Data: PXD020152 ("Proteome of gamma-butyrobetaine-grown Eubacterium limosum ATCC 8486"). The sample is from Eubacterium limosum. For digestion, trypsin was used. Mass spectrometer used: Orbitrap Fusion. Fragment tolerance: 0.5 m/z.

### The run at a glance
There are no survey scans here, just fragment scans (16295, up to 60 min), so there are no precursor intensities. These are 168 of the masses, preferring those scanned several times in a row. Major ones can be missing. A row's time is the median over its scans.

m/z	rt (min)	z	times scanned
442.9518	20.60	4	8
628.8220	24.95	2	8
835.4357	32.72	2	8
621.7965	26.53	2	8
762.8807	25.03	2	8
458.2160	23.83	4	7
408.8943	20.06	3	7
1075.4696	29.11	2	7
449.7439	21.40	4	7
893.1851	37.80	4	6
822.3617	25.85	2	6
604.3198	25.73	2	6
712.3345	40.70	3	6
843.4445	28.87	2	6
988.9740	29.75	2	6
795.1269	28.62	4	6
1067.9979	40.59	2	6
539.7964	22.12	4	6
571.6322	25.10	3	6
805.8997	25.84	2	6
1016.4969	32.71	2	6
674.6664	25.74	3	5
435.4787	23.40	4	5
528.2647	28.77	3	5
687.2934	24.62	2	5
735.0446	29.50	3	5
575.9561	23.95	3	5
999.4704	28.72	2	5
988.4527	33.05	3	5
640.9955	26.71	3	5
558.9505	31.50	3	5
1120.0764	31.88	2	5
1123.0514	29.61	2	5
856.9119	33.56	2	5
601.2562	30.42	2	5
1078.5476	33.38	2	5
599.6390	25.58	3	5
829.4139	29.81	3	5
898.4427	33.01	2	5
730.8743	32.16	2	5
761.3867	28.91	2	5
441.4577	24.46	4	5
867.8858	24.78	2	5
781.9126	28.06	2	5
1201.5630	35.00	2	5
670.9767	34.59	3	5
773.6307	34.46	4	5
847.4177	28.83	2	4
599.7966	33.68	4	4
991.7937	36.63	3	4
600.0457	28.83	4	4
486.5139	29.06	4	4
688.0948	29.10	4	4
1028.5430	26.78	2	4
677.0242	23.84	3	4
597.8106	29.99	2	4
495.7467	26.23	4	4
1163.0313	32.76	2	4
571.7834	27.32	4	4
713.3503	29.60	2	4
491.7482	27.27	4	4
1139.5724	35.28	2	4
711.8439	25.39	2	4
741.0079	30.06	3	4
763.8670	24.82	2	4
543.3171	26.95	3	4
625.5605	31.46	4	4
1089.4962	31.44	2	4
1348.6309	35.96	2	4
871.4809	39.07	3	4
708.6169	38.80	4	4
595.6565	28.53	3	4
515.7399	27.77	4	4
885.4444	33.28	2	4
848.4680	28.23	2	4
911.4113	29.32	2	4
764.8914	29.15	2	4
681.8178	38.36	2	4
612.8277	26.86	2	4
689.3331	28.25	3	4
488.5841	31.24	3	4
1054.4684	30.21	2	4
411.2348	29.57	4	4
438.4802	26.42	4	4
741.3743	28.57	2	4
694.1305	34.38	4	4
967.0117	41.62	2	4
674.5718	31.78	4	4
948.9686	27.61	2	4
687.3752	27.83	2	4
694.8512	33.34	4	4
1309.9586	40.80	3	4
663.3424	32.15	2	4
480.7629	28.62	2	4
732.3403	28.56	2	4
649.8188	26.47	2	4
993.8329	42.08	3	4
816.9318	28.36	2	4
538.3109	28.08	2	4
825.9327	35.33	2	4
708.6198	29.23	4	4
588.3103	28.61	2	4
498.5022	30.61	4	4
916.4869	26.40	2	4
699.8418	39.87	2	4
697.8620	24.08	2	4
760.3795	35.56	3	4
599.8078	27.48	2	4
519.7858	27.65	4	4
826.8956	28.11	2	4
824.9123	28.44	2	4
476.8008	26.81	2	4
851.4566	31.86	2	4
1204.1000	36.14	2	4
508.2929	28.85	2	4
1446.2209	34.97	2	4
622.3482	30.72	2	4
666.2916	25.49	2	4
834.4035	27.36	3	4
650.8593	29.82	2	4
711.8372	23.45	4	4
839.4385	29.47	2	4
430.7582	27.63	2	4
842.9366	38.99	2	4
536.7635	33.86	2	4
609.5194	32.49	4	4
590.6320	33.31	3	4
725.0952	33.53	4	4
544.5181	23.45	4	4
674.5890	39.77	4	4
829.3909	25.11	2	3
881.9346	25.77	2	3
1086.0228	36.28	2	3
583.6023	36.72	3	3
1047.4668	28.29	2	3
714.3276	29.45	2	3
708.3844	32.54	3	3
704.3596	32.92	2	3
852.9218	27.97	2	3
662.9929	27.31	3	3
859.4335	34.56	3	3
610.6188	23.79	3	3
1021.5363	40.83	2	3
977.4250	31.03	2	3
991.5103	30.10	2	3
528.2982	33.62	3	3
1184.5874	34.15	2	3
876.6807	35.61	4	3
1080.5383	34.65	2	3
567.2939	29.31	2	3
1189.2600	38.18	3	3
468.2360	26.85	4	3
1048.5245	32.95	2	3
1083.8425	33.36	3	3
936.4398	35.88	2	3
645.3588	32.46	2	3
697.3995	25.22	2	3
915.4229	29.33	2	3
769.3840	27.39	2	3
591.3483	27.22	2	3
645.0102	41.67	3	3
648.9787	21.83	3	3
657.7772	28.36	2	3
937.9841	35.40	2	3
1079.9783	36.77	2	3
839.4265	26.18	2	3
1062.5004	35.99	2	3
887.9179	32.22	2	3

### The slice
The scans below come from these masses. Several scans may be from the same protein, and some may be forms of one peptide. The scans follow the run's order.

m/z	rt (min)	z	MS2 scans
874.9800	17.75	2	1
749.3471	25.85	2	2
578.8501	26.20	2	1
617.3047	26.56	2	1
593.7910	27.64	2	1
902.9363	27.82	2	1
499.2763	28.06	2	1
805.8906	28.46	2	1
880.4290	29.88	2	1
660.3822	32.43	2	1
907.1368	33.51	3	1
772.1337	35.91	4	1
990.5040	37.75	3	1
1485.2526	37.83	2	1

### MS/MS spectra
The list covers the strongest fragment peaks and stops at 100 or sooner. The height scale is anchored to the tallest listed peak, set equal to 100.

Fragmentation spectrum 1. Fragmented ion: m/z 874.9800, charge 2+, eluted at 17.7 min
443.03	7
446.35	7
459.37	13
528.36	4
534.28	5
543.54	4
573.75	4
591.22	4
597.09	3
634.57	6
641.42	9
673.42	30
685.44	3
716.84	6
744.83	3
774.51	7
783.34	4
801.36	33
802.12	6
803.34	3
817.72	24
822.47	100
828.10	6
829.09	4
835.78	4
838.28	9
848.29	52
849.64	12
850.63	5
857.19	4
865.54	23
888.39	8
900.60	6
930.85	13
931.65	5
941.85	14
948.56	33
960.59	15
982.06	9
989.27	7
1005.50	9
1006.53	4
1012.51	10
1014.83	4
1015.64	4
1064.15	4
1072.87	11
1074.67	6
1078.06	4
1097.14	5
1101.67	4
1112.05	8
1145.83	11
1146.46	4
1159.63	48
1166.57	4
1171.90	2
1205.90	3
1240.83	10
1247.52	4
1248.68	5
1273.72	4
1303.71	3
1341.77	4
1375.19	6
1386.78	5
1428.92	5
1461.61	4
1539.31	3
Candidates, best first:
  YVTIISGDVGAVQASIR (almost certain)
From: BMC domain-containing protein (B2M23_06205, A0A0U3FCA1)
Fragment assignments: [(1159.63, "y12"), (801.36, "y8"), (948.56, "b9"), (673.42, "y6"), (459.37, "b4-H2O"), (849.64, "b8"), (1005.50, "b10"), (446.35, "y4"), (900.60, "y9"), (850.63, "b8 13C"), (1006.53, "b10 13C"), (1015.64, "y10"), (1303.71, "b13")]

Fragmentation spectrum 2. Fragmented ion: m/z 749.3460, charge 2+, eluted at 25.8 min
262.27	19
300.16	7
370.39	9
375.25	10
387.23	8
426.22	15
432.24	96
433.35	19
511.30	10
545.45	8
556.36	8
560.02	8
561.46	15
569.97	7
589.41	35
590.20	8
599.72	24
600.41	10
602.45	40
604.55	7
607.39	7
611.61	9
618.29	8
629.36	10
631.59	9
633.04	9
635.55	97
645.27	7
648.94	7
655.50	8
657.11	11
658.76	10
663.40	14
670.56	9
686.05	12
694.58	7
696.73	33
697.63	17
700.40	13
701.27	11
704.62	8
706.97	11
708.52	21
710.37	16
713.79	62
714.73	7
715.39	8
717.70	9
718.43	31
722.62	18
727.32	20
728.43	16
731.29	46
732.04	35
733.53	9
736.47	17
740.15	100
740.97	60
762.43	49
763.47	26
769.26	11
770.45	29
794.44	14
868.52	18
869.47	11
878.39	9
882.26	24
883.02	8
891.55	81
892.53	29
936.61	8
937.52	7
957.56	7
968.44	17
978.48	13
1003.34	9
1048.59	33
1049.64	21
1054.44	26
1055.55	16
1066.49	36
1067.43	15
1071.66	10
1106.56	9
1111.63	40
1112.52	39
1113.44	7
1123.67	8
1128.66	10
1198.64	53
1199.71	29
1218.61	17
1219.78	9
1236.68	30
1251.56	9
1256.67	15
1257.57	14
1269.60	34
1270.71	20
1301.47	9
Candidates, best first:
  EVASGYEC(cam)GIGIDK (almost certain)
From: Translation initiation factor IF-2 (infB, A0ABT5UM31)
Fragment assignments: [(740.15, "p-H2O 2+"), (635.55, "y12 2+"), (432.24, "y4"), (891.55, "y8"), (1198.64, "y11"), (762.43, "y7"), (1111.63, "y10"), (602.45, "y6"), (1066.49, "b10"), (589.41, "b6-H2O"), (1269.60, "y12"), (1236.68, "b12"), (892.53, "y8 13C"), (1199.71, "y11 13C"), (763.47, "y7 13C"), (1054.44, "y9"), (1270.71, "y12 13C"), (433.35, "y4 13C"), (262.27, "y2"), (736.47, "b7"), (1218.61, "b12-H2O"), (1055.55, "y9 13C"), (426.22, "b5-H2O"), (1067.43, "b10 13C"), (375.25, "y3"), (1219.78, "b12-H2O 13C"), (878.39, "b8-H2O"), (556.36, "y10 2+"), (387.23, "b4"), (545.45, "y5"), (1123.67, "b11"), (607.39, "b6"), (300.16, "b3")]

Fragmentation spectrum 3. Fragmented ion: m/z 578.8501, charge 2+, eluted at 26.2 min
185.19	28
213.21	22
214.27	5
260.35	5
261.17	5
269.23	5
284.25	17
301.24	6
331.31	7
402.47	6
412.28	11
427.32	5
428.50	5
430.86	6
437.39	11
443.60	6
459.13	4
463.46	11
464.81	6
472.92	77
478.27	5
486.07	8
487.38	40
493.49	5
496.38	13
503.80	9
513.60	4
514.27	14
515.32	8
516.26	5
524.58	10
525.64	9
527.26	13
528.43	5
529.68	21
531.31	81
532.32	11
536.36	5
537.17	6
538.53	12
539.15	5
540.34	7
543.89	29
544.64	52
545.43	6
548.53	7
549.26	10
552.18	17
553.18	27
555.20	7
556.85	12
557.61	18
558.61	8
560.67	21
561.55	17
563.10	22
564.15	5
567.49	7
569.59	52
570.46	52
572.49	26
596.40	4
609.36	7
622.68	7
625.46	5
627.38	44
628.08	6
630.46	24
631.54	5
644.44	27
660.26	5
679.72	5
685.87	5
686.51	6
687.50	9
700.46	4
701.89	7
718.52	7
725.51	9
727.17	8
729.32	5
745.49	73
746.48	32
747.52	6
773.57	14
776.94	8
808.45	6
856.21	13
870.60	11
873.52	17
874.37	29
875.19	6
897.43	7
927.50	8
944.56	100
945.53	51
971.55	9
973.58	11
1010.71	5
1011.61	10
Candidates, best first:
  VLAQN(deam)GTVIIK (almost certain)
From: Polyphosphate:AMP phosphotransferase (pap, A0ABT5ULC2)
Fragment assignments: [(944.56, "y9"), (472.92, "y9 2+"), (745.49, "y7"), (569.59, "p-H2O 2+"), (945.53, "y9 13C"), (746.48, "y7 13C"), (185.19, "a2"), (630.46, "y6"), (213.21, "b2"), (873.52, "y8"), (284.25, "b3"), (527.26, "b5"), (437.39, "y8 2+"), (412.28, "b4"), (528.43, "b5 13C"), (260.35, "y2"), (631.54, "y6 13C"), (1010.71, "b10")]

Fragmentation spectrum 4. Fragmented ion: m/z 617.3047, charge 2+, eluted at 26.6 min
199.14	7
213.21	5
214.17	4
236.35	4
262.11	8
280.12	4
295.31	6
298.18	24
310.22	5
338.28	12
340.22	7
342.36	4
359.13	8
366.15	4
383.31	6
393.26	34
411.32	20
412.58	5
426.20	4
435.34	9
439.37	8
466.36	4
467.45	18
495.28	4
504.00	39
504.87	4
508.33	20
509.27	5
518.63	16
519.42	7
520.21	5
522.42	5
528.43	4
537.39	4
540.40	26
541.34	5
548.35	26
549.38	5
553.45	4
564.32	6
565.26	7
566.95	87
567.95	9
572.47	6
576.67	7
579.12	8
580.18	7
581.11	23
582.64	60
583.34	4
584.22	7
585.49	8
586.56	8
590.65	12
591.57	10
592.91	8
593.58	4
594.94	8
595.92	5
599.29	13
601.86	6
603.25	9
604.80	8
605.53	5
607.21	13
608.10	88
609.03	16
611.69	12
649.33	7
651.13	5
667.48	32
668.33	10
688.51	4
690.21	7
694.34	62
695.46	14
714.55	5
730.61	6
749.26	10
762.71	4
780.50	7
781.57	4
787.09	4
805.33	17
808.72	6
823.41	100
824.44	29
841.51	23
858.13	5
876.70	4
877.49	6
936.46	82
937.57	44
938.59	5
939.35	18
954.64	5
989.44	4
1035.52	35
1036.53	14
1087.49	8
Candidates, best first:
  TPVLESVDMDK (almost certain)
From: Polyphosphate:AMP phosphotransferase (pap, A0ABT5ULC2)
Fragment assignments: [(823.41, "y7"), (608.10, "p-H2O 2+"), (566.95, "y10 2+"), (936.46, "y8"), (694.34, "y6"), (937.57, "y8 13C"), (1035.52, "y9"), (393.26, "y3"), (824.44, "y7 13C"), (540.40, "b5"), (298.18, "b3"), (841.51, "b8"), (411.32, "b4"), (508.33, "y4"), (695.46, "y6 13C"), (1036.53, "y9 13C"), (607.21, "y5"), (1087.49, "b10"), (262.11, "y2"), (199.14, "b2"), (383.31, "a4"), (522.42, "b5-H2O"), (541.34, "b5 13C"), (509.27, "y4 13C"), (280.12, "b3-H2O")]

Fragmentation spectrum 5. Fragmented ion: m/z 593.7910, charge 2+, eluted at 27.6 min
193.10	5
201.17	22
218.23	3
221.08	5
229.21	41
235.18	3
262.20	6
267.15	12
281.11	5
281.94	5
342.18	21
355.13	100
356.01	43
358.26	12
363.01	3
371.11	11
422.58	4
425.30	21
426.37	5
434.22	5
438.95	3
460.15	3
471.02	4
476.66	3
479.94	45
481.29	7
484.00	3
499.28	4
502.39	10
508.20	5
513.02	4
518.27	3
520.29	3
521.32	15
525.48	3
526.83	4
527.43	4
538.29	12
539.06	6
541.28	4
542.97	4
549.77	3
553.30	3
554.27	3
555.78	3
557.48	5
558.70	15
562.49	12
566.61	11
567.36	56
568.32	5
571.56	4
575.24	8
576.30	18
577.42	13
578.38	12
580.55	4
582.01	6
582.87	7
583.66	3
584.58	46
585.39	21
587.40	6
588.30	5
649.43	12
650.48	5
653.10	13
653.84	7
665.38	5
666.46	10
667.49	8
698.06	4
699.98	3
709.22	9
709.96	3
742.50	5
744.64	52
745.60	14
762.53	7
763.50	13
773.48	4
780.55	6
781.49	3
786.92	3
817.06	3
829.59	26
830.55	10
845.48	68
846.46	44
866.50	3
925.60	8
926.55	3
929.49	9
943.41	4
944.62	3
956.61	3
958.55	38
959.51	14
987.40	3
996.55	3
Candidates, best first:
  DLEYQIYSR (almost certain)
From: Polyphosphate:AMP phosphotransferase (pap, A0ABT5ULC2)
Fragment assignments: [(584.58, "p-H2O 2+"), (479.94, "y7 2+"), (229.21, "b2"), (958.55, "y7"), (829.59, "y6"), (201.17, "a2"), (425.30, "y3"), (521.32, "b4"), (959.51, "y7 13C"), (358.26, "b3"), (649.43, "b5 or y5-NH3"), (538.29, "y4"), (830.55, "y6 13C"), (666.46, "y5"), (925.60, "b7"), (762.53, "b6"), (262.20, "y2"), (426.37, "y3 13C"), (926.55, "b7 13C")]

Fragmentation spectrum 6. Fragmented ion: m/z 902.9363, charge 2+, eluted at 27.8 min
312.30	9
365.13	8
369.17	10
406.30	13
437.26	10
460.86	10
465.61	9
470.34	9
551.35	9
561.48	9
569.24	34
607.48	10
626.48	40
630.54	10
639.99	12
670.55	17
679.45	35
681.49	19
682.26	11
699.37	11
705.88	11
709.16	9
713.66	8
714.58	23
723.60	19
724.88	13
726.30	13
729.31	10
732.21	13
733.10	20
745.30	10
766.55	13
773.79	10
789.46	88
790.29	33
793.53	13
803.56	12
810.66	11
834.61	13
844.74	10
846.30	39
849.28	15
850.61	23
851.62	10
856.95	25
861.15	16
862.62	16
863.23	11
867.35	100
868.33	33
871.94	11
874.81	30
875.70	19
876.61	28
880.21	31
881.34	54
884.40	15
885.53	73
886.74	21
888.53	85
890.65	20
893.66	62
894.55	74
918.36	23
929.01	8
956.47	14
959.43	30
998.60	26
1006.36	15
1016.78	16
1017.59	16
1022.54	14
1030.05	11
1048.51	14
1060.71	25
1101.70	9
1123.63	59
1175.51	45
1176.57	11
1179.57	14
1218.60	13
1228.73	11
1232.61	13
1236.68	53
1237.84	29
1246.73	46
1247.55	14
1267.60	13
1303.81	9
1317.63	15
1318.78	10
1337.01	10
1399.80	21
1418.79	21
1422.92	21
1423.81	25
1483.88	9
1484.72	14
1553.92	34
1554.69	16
Candidates, best first:
  NHMSVLTEQQVTDFR (almost certain)
From: Translation initiation factor IF-2 (infB, A0ABT5UM31)
Fragment assignments: [(893.66, "y7"), (1123.63, "y9"), (1236.68, "y10"), (846.30, "y14 2+"), (1553.92, "y13"), (569.24, "b5"), (1237.84, "y10 13C"), (1422.92, "y12"), (1022.54, "y8"), (1267.60, "b11"), (437.26, "y3"), (551.35, "b5-H2O"), (1483.88, "b13"), (470.34, "b4"), (365.13, "b3-H2O")]

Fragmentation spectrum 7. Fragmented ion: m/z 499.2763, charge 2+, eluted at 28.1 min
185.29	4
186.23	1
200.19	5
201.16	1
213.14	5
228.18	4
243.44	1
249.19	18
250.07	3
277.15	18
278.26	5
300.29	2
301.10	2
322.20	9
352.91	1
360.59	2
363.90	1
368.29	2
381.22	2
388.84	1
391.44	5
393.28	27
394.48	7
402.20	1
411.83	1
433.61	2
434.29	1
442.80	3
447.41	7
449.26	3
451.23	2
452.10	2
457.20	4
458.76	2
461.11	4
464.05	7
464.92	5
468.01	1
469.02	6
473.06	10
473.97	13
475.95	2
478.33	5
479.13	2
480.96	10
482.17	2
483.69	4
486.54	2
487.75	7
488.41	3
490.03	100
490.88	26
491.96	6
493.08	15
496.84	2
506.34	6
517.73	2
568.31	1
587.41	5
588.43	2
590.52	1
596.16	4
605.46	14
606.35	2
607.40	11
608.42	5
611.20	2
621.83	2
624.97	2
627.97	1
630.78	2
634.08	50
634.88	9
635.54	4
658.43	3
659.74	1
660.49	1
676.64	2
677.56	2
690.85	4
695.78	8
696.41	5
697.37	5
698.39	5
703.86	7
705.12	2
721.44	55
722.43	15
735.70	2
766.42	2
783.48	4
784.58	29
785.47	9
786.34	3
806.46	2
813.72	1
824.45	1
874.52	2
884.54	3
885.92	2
Candidates, best first:
  IYNTLAFR (almost certain)
From: Polyphosphate:AMP phosphotransferase (pap, A0ABT5ULC2)
Fragment assignments: [(490.03, "p-H2O 2+"), (721.44, "y6"), (393.28, "y3"), (277.15, "b2"), (249.19, "a2"), (722.43, "y6 13C"), (605.46, "b5"), (607.40, "y5"), (322.20, "y2"), (394.48, "y3 13C"), (506.34, "y4"), (587.41, "b5-H2O"), (608.42, "y5 13C"), (884.54, "y7"), (442.80, "y7 2+"), (658.43, "b6-H2O"), (606.35, "b5 13C")]

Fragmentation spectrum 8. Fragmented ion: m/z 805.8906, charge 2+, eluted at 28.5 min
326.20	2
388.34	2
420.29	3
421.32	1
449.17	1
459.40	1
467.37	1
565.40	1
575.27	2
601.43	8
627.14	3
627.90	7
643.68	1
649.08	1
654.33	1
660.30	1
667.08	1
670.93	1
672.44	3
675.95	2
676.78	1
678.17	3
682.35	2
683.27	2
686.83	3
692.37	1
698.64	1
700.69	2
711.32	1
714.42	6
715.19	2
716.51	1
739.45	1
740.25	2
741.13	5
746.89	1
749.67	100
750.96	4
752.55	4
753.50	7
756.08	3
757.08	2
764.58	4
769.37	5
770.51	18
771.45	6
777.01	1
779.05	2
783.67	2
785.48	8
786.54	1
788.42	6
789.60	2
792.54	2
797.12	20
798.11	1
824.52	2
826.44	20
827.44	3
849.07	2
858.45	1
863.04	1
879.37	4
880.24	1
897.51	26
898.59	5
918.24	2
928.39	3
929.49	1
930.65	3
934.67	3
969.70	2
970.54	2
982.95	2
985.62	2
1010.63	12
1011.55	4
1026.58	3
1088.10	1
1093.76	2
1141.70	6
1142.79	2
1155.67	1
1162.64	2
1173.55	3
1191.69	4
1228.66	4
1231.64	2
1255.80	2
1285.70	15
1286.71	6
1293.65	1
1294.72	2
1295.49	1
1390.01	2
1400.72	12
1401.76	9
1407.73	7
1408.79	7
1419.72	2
Candidates, best first:
  IPN(deam)GSMIAGSYVTDGK (almost certain)
From: Translation initiation factor IF-2 (infB, A0ABT5UM31)
Fragment assignments: [(749.67, "y15 2+"), (897.51, "y9"), (797.12, "p-H2O 2+"), (826.44, "y8"), (1285.70, "y13"), (1010.63, "y10"), (1400.72, "y14"), (1401.76, "y14 13C"), (785.48, "b8"), (601.43, "b6"), (1407.73, "b14"), (1408.79, "b14 13C"), (1286.71, "y13 13C"), (714.42, "b7"), (1141.70, "y11"), (769.37, "y7"), (898.59, "y9 13C"), (1011.55, "y10 13C"), (1191.69, "b12"), (1228.66, "y12"), (420.29, "y4"), (1173.55, "b12-H2O"), (827.44, "y8 13C"), (824.52, "b9-H2O"), (1142.79, "y11 13C"), (326.20, "b3"), (421.32, "y4 13C"), (786.54, "b8 13C")]

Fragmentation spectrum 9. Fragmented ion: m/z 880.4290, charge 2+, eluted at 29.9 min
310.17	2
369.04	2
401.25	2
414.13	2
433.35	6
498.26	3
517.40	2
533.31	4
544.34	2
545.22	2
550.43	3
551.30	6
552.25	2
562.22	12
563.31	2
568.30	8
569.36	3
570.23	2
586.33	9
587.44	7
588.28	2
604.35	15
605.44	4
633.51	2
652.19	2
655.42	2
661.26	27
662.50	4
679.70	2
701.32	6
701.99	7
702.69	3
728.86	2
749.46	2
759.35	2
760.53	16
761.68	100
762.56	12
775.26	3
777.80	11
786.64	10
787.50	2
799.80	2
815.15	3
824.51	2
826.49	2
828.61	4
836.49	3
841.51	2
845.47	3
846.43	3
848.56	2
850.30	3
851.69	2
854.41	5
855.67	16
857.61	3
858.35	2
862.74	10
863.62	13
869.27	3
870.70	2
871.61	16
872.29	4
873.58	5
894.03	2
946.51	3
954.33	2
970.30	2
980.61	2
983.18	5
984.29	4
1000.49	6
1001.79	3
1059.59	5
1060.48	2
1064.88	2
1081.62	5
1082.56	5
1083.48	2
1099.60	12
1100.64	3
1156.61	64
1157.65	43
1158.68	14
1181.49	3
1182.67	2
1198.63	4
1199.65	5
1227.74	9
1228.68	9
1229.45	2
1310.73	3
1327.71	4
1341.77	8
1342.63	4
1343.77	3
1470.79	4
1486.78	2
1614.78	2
Candidates, best first:
  TSTENAPWIVVEGNDK (almost certain)
From: Polyphosphate:AMP phosphotransferase (pap, A0ABT5ULC2)
Fragment assignments: [(1156.61, "y10"), (1157.65, "y10 13C"), (661.26, "y6"), (760.53, "y7"), (871.61, "p-H2O 2+"), (604.35, "b6"), (562.22, "y5"), (1099.60, "b10"), (786.64, "y14 2+"), (586.33, "b6-H2O"), (1227.74, "y11"), (1228.68, "y11 13C"), (1341.77, "y12"), (701.32, "b7"), (433.35, "y4"), (1000.49, "b9"), (873.58, "y8"), (1059.59, "y9"), (1082.56, "b10-NH3"), (1081.62, "b10-H2O"), (1198.63, "b11"), (533.31, "b5"), (1342.63, "y12 13C"), (1327.71, "b12"), (605.44, "b6 13C"), (1100.64, "b10 13C"), (1310.73, "b12-NH3"), (563.31, "y5 13C"), (1083.48, "b10-NH3 13C"), (401.25, "b4-H2O"), (1060.48, "y9 13C")]

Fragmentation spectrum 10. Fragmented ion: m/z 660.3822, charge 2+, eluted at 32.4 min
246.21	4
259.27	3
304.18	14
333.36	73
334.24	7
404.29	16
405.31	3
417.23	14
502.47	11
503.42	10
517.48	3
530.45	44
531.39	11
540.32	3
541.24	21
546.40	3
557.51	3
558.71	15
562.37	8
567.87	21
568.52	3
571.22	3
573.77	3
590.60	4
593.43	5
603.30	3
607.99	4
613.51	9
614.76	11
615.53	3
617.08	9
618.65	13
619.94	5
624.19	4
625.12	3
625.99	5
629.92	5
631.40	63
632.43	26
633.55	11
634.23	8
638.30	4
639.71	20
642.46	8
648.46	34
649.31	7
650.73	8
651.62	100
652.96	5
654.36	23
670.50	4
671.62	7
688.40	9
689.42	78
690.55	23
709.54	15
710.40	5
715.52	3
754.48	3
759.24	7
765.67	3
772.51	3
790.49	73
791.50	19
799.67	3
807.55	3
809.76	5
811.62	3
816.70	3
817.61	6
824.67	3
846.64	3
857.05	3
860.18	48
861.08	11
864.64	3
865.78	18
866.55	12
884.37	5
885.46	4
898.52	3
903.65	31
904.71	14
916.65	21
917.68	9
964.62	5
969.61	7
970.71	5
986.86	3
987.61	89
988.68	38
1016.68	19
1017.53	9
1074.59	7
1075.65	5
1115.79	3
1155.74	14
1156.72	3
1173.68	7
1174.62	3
Candidates, best first:
  GFVLLTGEVASVK (almost certain)
From: BMC domain-containing protein (B2M23_06205, A0A0U3FCA1)
Fragment assignments: [(651.62, "p-H2O 2+"), (987.61, "b10"), (689.42, "y7"), (790.49, "y8"), (333.36, "y3"), (631.40, "b6"), (530.45, "b5"), (988.68, "b10 13C"), (903.65, "y9"), (632.43, "y6"), (690.55, "y7 13C"), (916.65, "b9"), (1016.68, "y10"), (791.50, "y8 13C"), (404.29, "y4"), (1155.74, "b12-H2O"), (904.71, "y9 13C"), (304.18, "b3"), (417.23, "b4"), (531.39, "b5 13C"), (633.55, "y6 13C"), (502.47, "a5"), (503.42, "y5"), (917.68, "b9 13C"), (613.51, "b6-H2O"), (688.40, "b7"), (1017.53, "y10 13C"), (1173.68, "b12"), (969.61, "b10-H2O"), (1074.59, "b11"), (817.61, "b8"), (1075.65, "b11 13C"), (970.71, "b10-H2O 13C"), (246.21, "y2"), (670.50, "b7-H2O"), (1174.62, "b12 13C"), (405.31, "y4 13C"), (1115.79, "y11"), (1156.72, "b12-H2O 13C"), (772.51, "y8-H2O"), (898.52, "b9-H2O")]

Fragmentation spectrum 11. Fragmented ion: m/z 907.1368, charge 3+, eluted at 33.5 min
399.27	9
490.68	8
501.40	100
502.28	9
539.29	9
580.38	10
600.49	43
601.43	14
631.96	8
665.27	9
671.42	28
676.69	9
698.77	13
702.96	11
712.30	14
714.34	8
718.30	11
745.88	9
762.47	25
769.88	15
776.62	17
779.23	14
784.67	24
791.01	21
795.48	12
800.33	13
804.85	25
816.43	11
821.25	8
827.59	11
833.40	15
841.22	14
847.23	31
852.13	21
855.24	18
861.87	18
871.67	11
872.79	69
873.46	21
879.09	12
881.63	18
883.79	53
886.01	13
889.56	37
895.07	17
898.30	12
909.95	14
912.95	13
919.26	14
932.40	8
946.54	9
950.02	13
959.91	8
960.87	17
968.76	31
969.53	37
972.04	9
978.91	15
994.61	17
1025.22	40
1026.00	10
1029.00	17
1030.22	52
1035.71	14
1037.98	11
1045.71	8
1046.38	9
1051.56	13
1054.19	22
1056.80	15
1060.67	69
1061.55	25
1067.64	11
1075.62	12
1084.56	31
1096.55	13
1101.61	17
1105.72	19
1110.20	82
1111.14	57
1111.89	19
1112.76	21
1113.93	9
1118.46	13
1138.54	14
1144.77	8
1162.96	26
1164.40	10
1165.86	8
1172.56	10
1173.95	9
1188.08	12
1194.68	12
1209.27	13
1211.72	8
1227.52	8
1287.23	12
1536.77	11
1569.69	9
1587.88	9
Candidates, best first:
  QELTEHNLVVEEWGGDVIAVPVSAK (almost certain)
From: Translation initiation factor IF-2 (infB, A0ABT5UM31)
Fragment assignments: [(501.40, "y5"), (1110.20, "b20 2+"), (883.79, "y9"), (600.49, "y6"), (1025.22, "b18 2+"), (968.76, "b17 2+"), (671.42, "y7"), (784.67, "y8"), (1112.76, "y12"), (919.26, "b16 2+"), (779.23, "y15 2+"), (1287.23, "b24 2+ or y24-H2O 2+"), (502.28, "y5 13C"), (1113.93, "y12 13C")]

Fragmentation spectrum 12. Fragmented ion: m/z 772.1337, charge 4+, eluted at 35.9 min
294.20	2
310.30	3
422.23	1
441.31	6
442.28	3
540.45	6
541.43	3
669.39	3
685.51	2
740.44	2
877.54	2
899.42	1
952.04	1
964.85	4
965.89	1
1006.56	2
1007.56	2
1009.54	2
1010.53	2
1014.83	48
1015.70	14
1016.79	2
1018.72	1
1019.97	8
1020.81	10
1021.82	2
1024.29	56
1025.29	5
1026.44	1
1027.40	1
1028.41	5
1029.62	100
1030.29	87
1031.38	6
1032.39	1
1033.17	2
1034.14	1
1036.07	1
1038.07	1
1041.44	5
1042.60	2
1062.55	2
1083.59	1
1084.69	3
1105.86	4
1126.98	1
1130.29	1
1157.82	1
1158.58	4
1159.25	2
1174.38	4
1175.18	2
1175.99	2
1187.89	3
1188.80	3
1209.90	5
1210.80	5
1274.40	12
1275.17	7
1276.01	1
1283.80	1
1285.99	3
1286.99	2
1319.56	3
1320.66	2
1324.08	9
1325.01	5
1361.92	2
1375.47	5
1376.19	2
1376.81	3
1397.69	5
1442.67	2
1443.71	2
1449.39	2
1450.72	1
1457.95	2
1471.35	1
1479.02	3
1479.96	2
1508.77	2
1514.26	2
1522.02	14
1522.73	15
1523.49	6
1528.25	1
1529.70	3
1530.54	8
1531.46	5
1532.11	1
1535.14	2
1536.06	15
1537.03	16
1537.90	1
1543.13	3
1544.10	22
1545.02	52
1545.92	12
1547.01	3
Candidates, best first: not identified

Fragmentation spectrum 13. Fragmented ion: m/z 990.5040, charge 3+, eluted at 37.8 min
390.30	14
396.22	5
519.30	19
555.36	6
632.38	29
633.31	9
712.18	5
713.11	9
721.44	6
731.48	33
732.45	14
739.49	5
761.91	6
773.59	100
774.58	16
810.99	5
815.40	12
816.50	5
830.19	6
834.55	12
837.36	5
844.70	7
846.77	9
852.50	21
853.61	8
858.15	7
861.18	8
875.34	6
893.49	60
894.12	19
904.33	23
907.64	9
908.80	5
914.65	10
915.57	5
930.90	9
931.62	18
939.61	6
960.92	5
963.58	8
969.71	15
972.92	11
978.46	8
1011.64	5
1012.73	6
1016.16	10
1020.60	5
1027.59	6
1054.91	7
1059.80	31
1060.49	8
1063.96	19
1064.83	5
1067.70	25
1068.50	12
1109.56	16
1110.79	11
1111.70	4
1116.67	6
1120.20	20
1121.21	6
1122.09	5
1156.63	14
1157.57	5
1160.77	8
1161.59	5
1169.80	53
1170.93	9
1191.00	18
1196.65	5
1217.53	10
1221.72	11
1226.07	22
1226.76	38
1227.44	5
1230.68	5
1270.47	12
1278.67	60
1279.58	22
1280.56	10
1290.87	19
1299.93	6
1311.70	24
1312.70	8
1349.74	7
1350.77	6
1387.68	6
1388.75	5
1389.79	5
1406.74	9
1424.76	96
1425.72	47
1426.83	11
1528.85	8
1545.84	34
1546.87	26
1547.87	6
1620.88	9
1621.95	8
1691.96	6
Candidates, best first:
  AGPSTPVEISGLSDIPVAGDDFIVLENEK (almost certain)
From: Translation initiation factor IF-2 (infB, A0ABT5UM31)
Fragment assignments: [(773.59, "y14 2+"), (1424.76, "b15"), (1278.67, "y11"), (1169.80, "b24 2+"), (1425.72, "b15 13C"), (1545.84, "y14"), (731.48, "y6"), (1059.80, "y20 2+"), (632.38, "y5"), (1546.87, "y14 13C"), (1311.70, "b14"), (1279.58, "y11 13C"), (1226.07, "b25 2+"), (852.50, "b9"), (1120.20, "b23 2+"), (1290.87, "b26 2+"), (519.30, "y4"), (1063.96, "b22 2+"), (1109.56, "b12"), (732.45, "y6 13C"), (390.30, "y3"), (834.55, "b9-H2O"), (1221.72, "y10"), (1016.16, "y19 2+"), (713.11, "b15 2+"), (633.31, "y5 13C"), (1620.88, "b17"), (846.77, "b18 2+"), (930.90, "y17 2+"), (1406.74, "b15-H2O"), (1160.77, "b24-H2O 2+"), (853.61, "b9 13C"), (1621.95, "b17 13C"), (1312.70, "b14 13C"), (1349.74, "y12"), (1691.96, "b18"), (1350.77, "y12 13C"), (830.19, "y15 2+"), (721.44, "b8-H2O"), (939.61, "b10"), (739.49, "b8"), (810.99, "b17 2+"), (396.22, "b5-H2O"), (1196.65, "b13")]

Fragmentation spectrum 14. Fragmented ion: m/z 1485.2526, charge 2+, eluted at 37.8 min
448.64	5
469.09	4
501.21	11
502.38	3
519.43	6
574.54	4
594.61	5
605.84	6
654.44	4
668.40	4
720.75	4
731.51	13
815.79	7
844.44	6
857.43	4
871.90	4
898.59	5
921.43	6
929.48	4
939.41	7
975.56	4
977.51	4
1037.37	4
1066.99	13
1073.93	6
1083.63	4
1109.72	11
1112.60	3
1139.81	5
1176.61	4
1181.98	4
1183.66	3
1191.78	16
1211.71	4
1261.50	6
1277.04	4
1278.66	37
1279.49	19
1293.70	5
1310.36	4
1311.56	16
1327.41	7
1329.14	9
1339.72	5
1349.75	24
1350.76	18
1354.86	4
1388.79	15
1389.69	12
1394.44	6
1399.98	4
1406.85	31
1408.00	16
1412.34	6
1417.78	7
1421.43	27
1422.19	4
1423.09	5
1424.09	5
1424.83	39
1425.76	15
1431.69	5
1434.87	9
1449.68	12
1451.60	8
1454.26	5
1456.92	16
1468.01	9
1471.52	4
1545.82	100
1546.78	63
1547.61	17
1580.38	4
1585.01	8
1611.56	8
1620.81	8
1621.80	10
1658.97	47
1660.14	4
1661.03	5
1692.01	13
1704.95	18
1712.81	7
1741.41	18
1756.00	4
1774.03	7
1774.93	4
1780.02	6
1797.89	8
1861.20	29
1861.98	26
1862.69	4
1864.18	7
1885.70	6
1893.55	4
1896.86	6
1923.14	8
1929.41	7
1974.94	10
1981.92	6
Same neutral mass as scan 13, at another charge and at about the same time. Shared peaks include that scan's b15, b17, b18, y4, y6, y11, y12 and y14.
Candidates, best first:
  AGPSTPVEISGLSDIPVAGDDFIVLENEK (almost certain)
From: Translation initiation factor IF-2 (infB, A0ABT5UM31)
Fragment assignments: [(1545.82, "y14"), (1546.78, "y14 13C"), (1658.97, "y15"), (1424.83, "b15"), (1278.66, "y11"), (1406.85, "b15-H2O"), (1861.20, "y17"), (1421.43, "y27 2+"), (1349.75, "y12"), (1279.49, "y11 13C"), (1350.76, "y12 13C"), (1408.00, "b15-H2O 13C"), (1425.76, "b15 13C"), (731.51, "y6"), (1692.01, "b18"), (1109.72, "b12"), (1621.80, "b17 13C"), (1329.14, "y25 2+"), (1620.81, "b17"), (1774.03, "y16"), (844.44, "y7"), (519.43, "y4"), (1431.69, "y13-NH3"), (1293.70, "b14-H2O"), (1660.14, "y15 13C"), (1774.93, "y16 13C"), (1756.00, "y16-H2O")]

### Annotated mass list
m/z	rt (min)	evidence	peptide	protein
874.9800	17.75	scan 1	YVTIISGDVGAVQASIR	BMC domain-containing protein (A0A0U3FCA1)
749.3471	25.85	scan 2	EVASGYEC(cam)GIGIDK	infB
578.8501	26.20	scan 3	VLAQN(deam)GTVIIK	pap
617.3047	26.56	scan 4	TPVLESVDMDK	pap
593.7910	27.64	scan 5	DLEYQIYSR	pap
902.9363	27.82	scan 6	NHMSVLTEQQVTDFR	infB
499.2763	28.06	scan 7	IYNTLAFR	pap
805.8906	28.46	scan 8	IPN(deam)GSMIAGSYVTDGK	infB
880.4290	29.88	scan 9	TSTENAPWIVVEGNDK	pap
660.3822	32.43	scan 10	GFVLLTGEVASVK	BMC domain-containing protein (A0A0U3FCA1)
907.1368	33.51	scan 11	QELTEHNLVVEEWGGDVIAVPVSAK	infB
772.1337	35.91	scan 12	unlabelled	-
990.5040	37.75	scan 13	AGPSTPVEISGLSDIPVAGDDFIVLENEK	infB
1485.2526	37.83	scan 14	AGPSTPVEISGLSDIPVAGDDFIVLENEK	infB

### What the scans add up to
- Scans 1 and 10: 2 peptides of BMC domain-containing protein (B2M23_06205, A0A0U3FCA1). These scans cover residues 42-58 and 136-148 of its 182 residues.
- Scans 2, 6, 8, 11, 13 and 14: 5 peptides of Translation initiation factor IF-2 (infB, A0ABT5UM31). These scans cover residues 33-47, 430-454, 538-566, 723-738 and 771-784 of its 806 residues.
- Scans 3, 4, 5, 7 and 9: 5 peptides of Polyphosphate:AMP phosphotransferase (pap, A0ABT5ULC2). These scans cover residues 135-145, 219-226, 255-265, 285-293 and 456-471 of its 495 residues.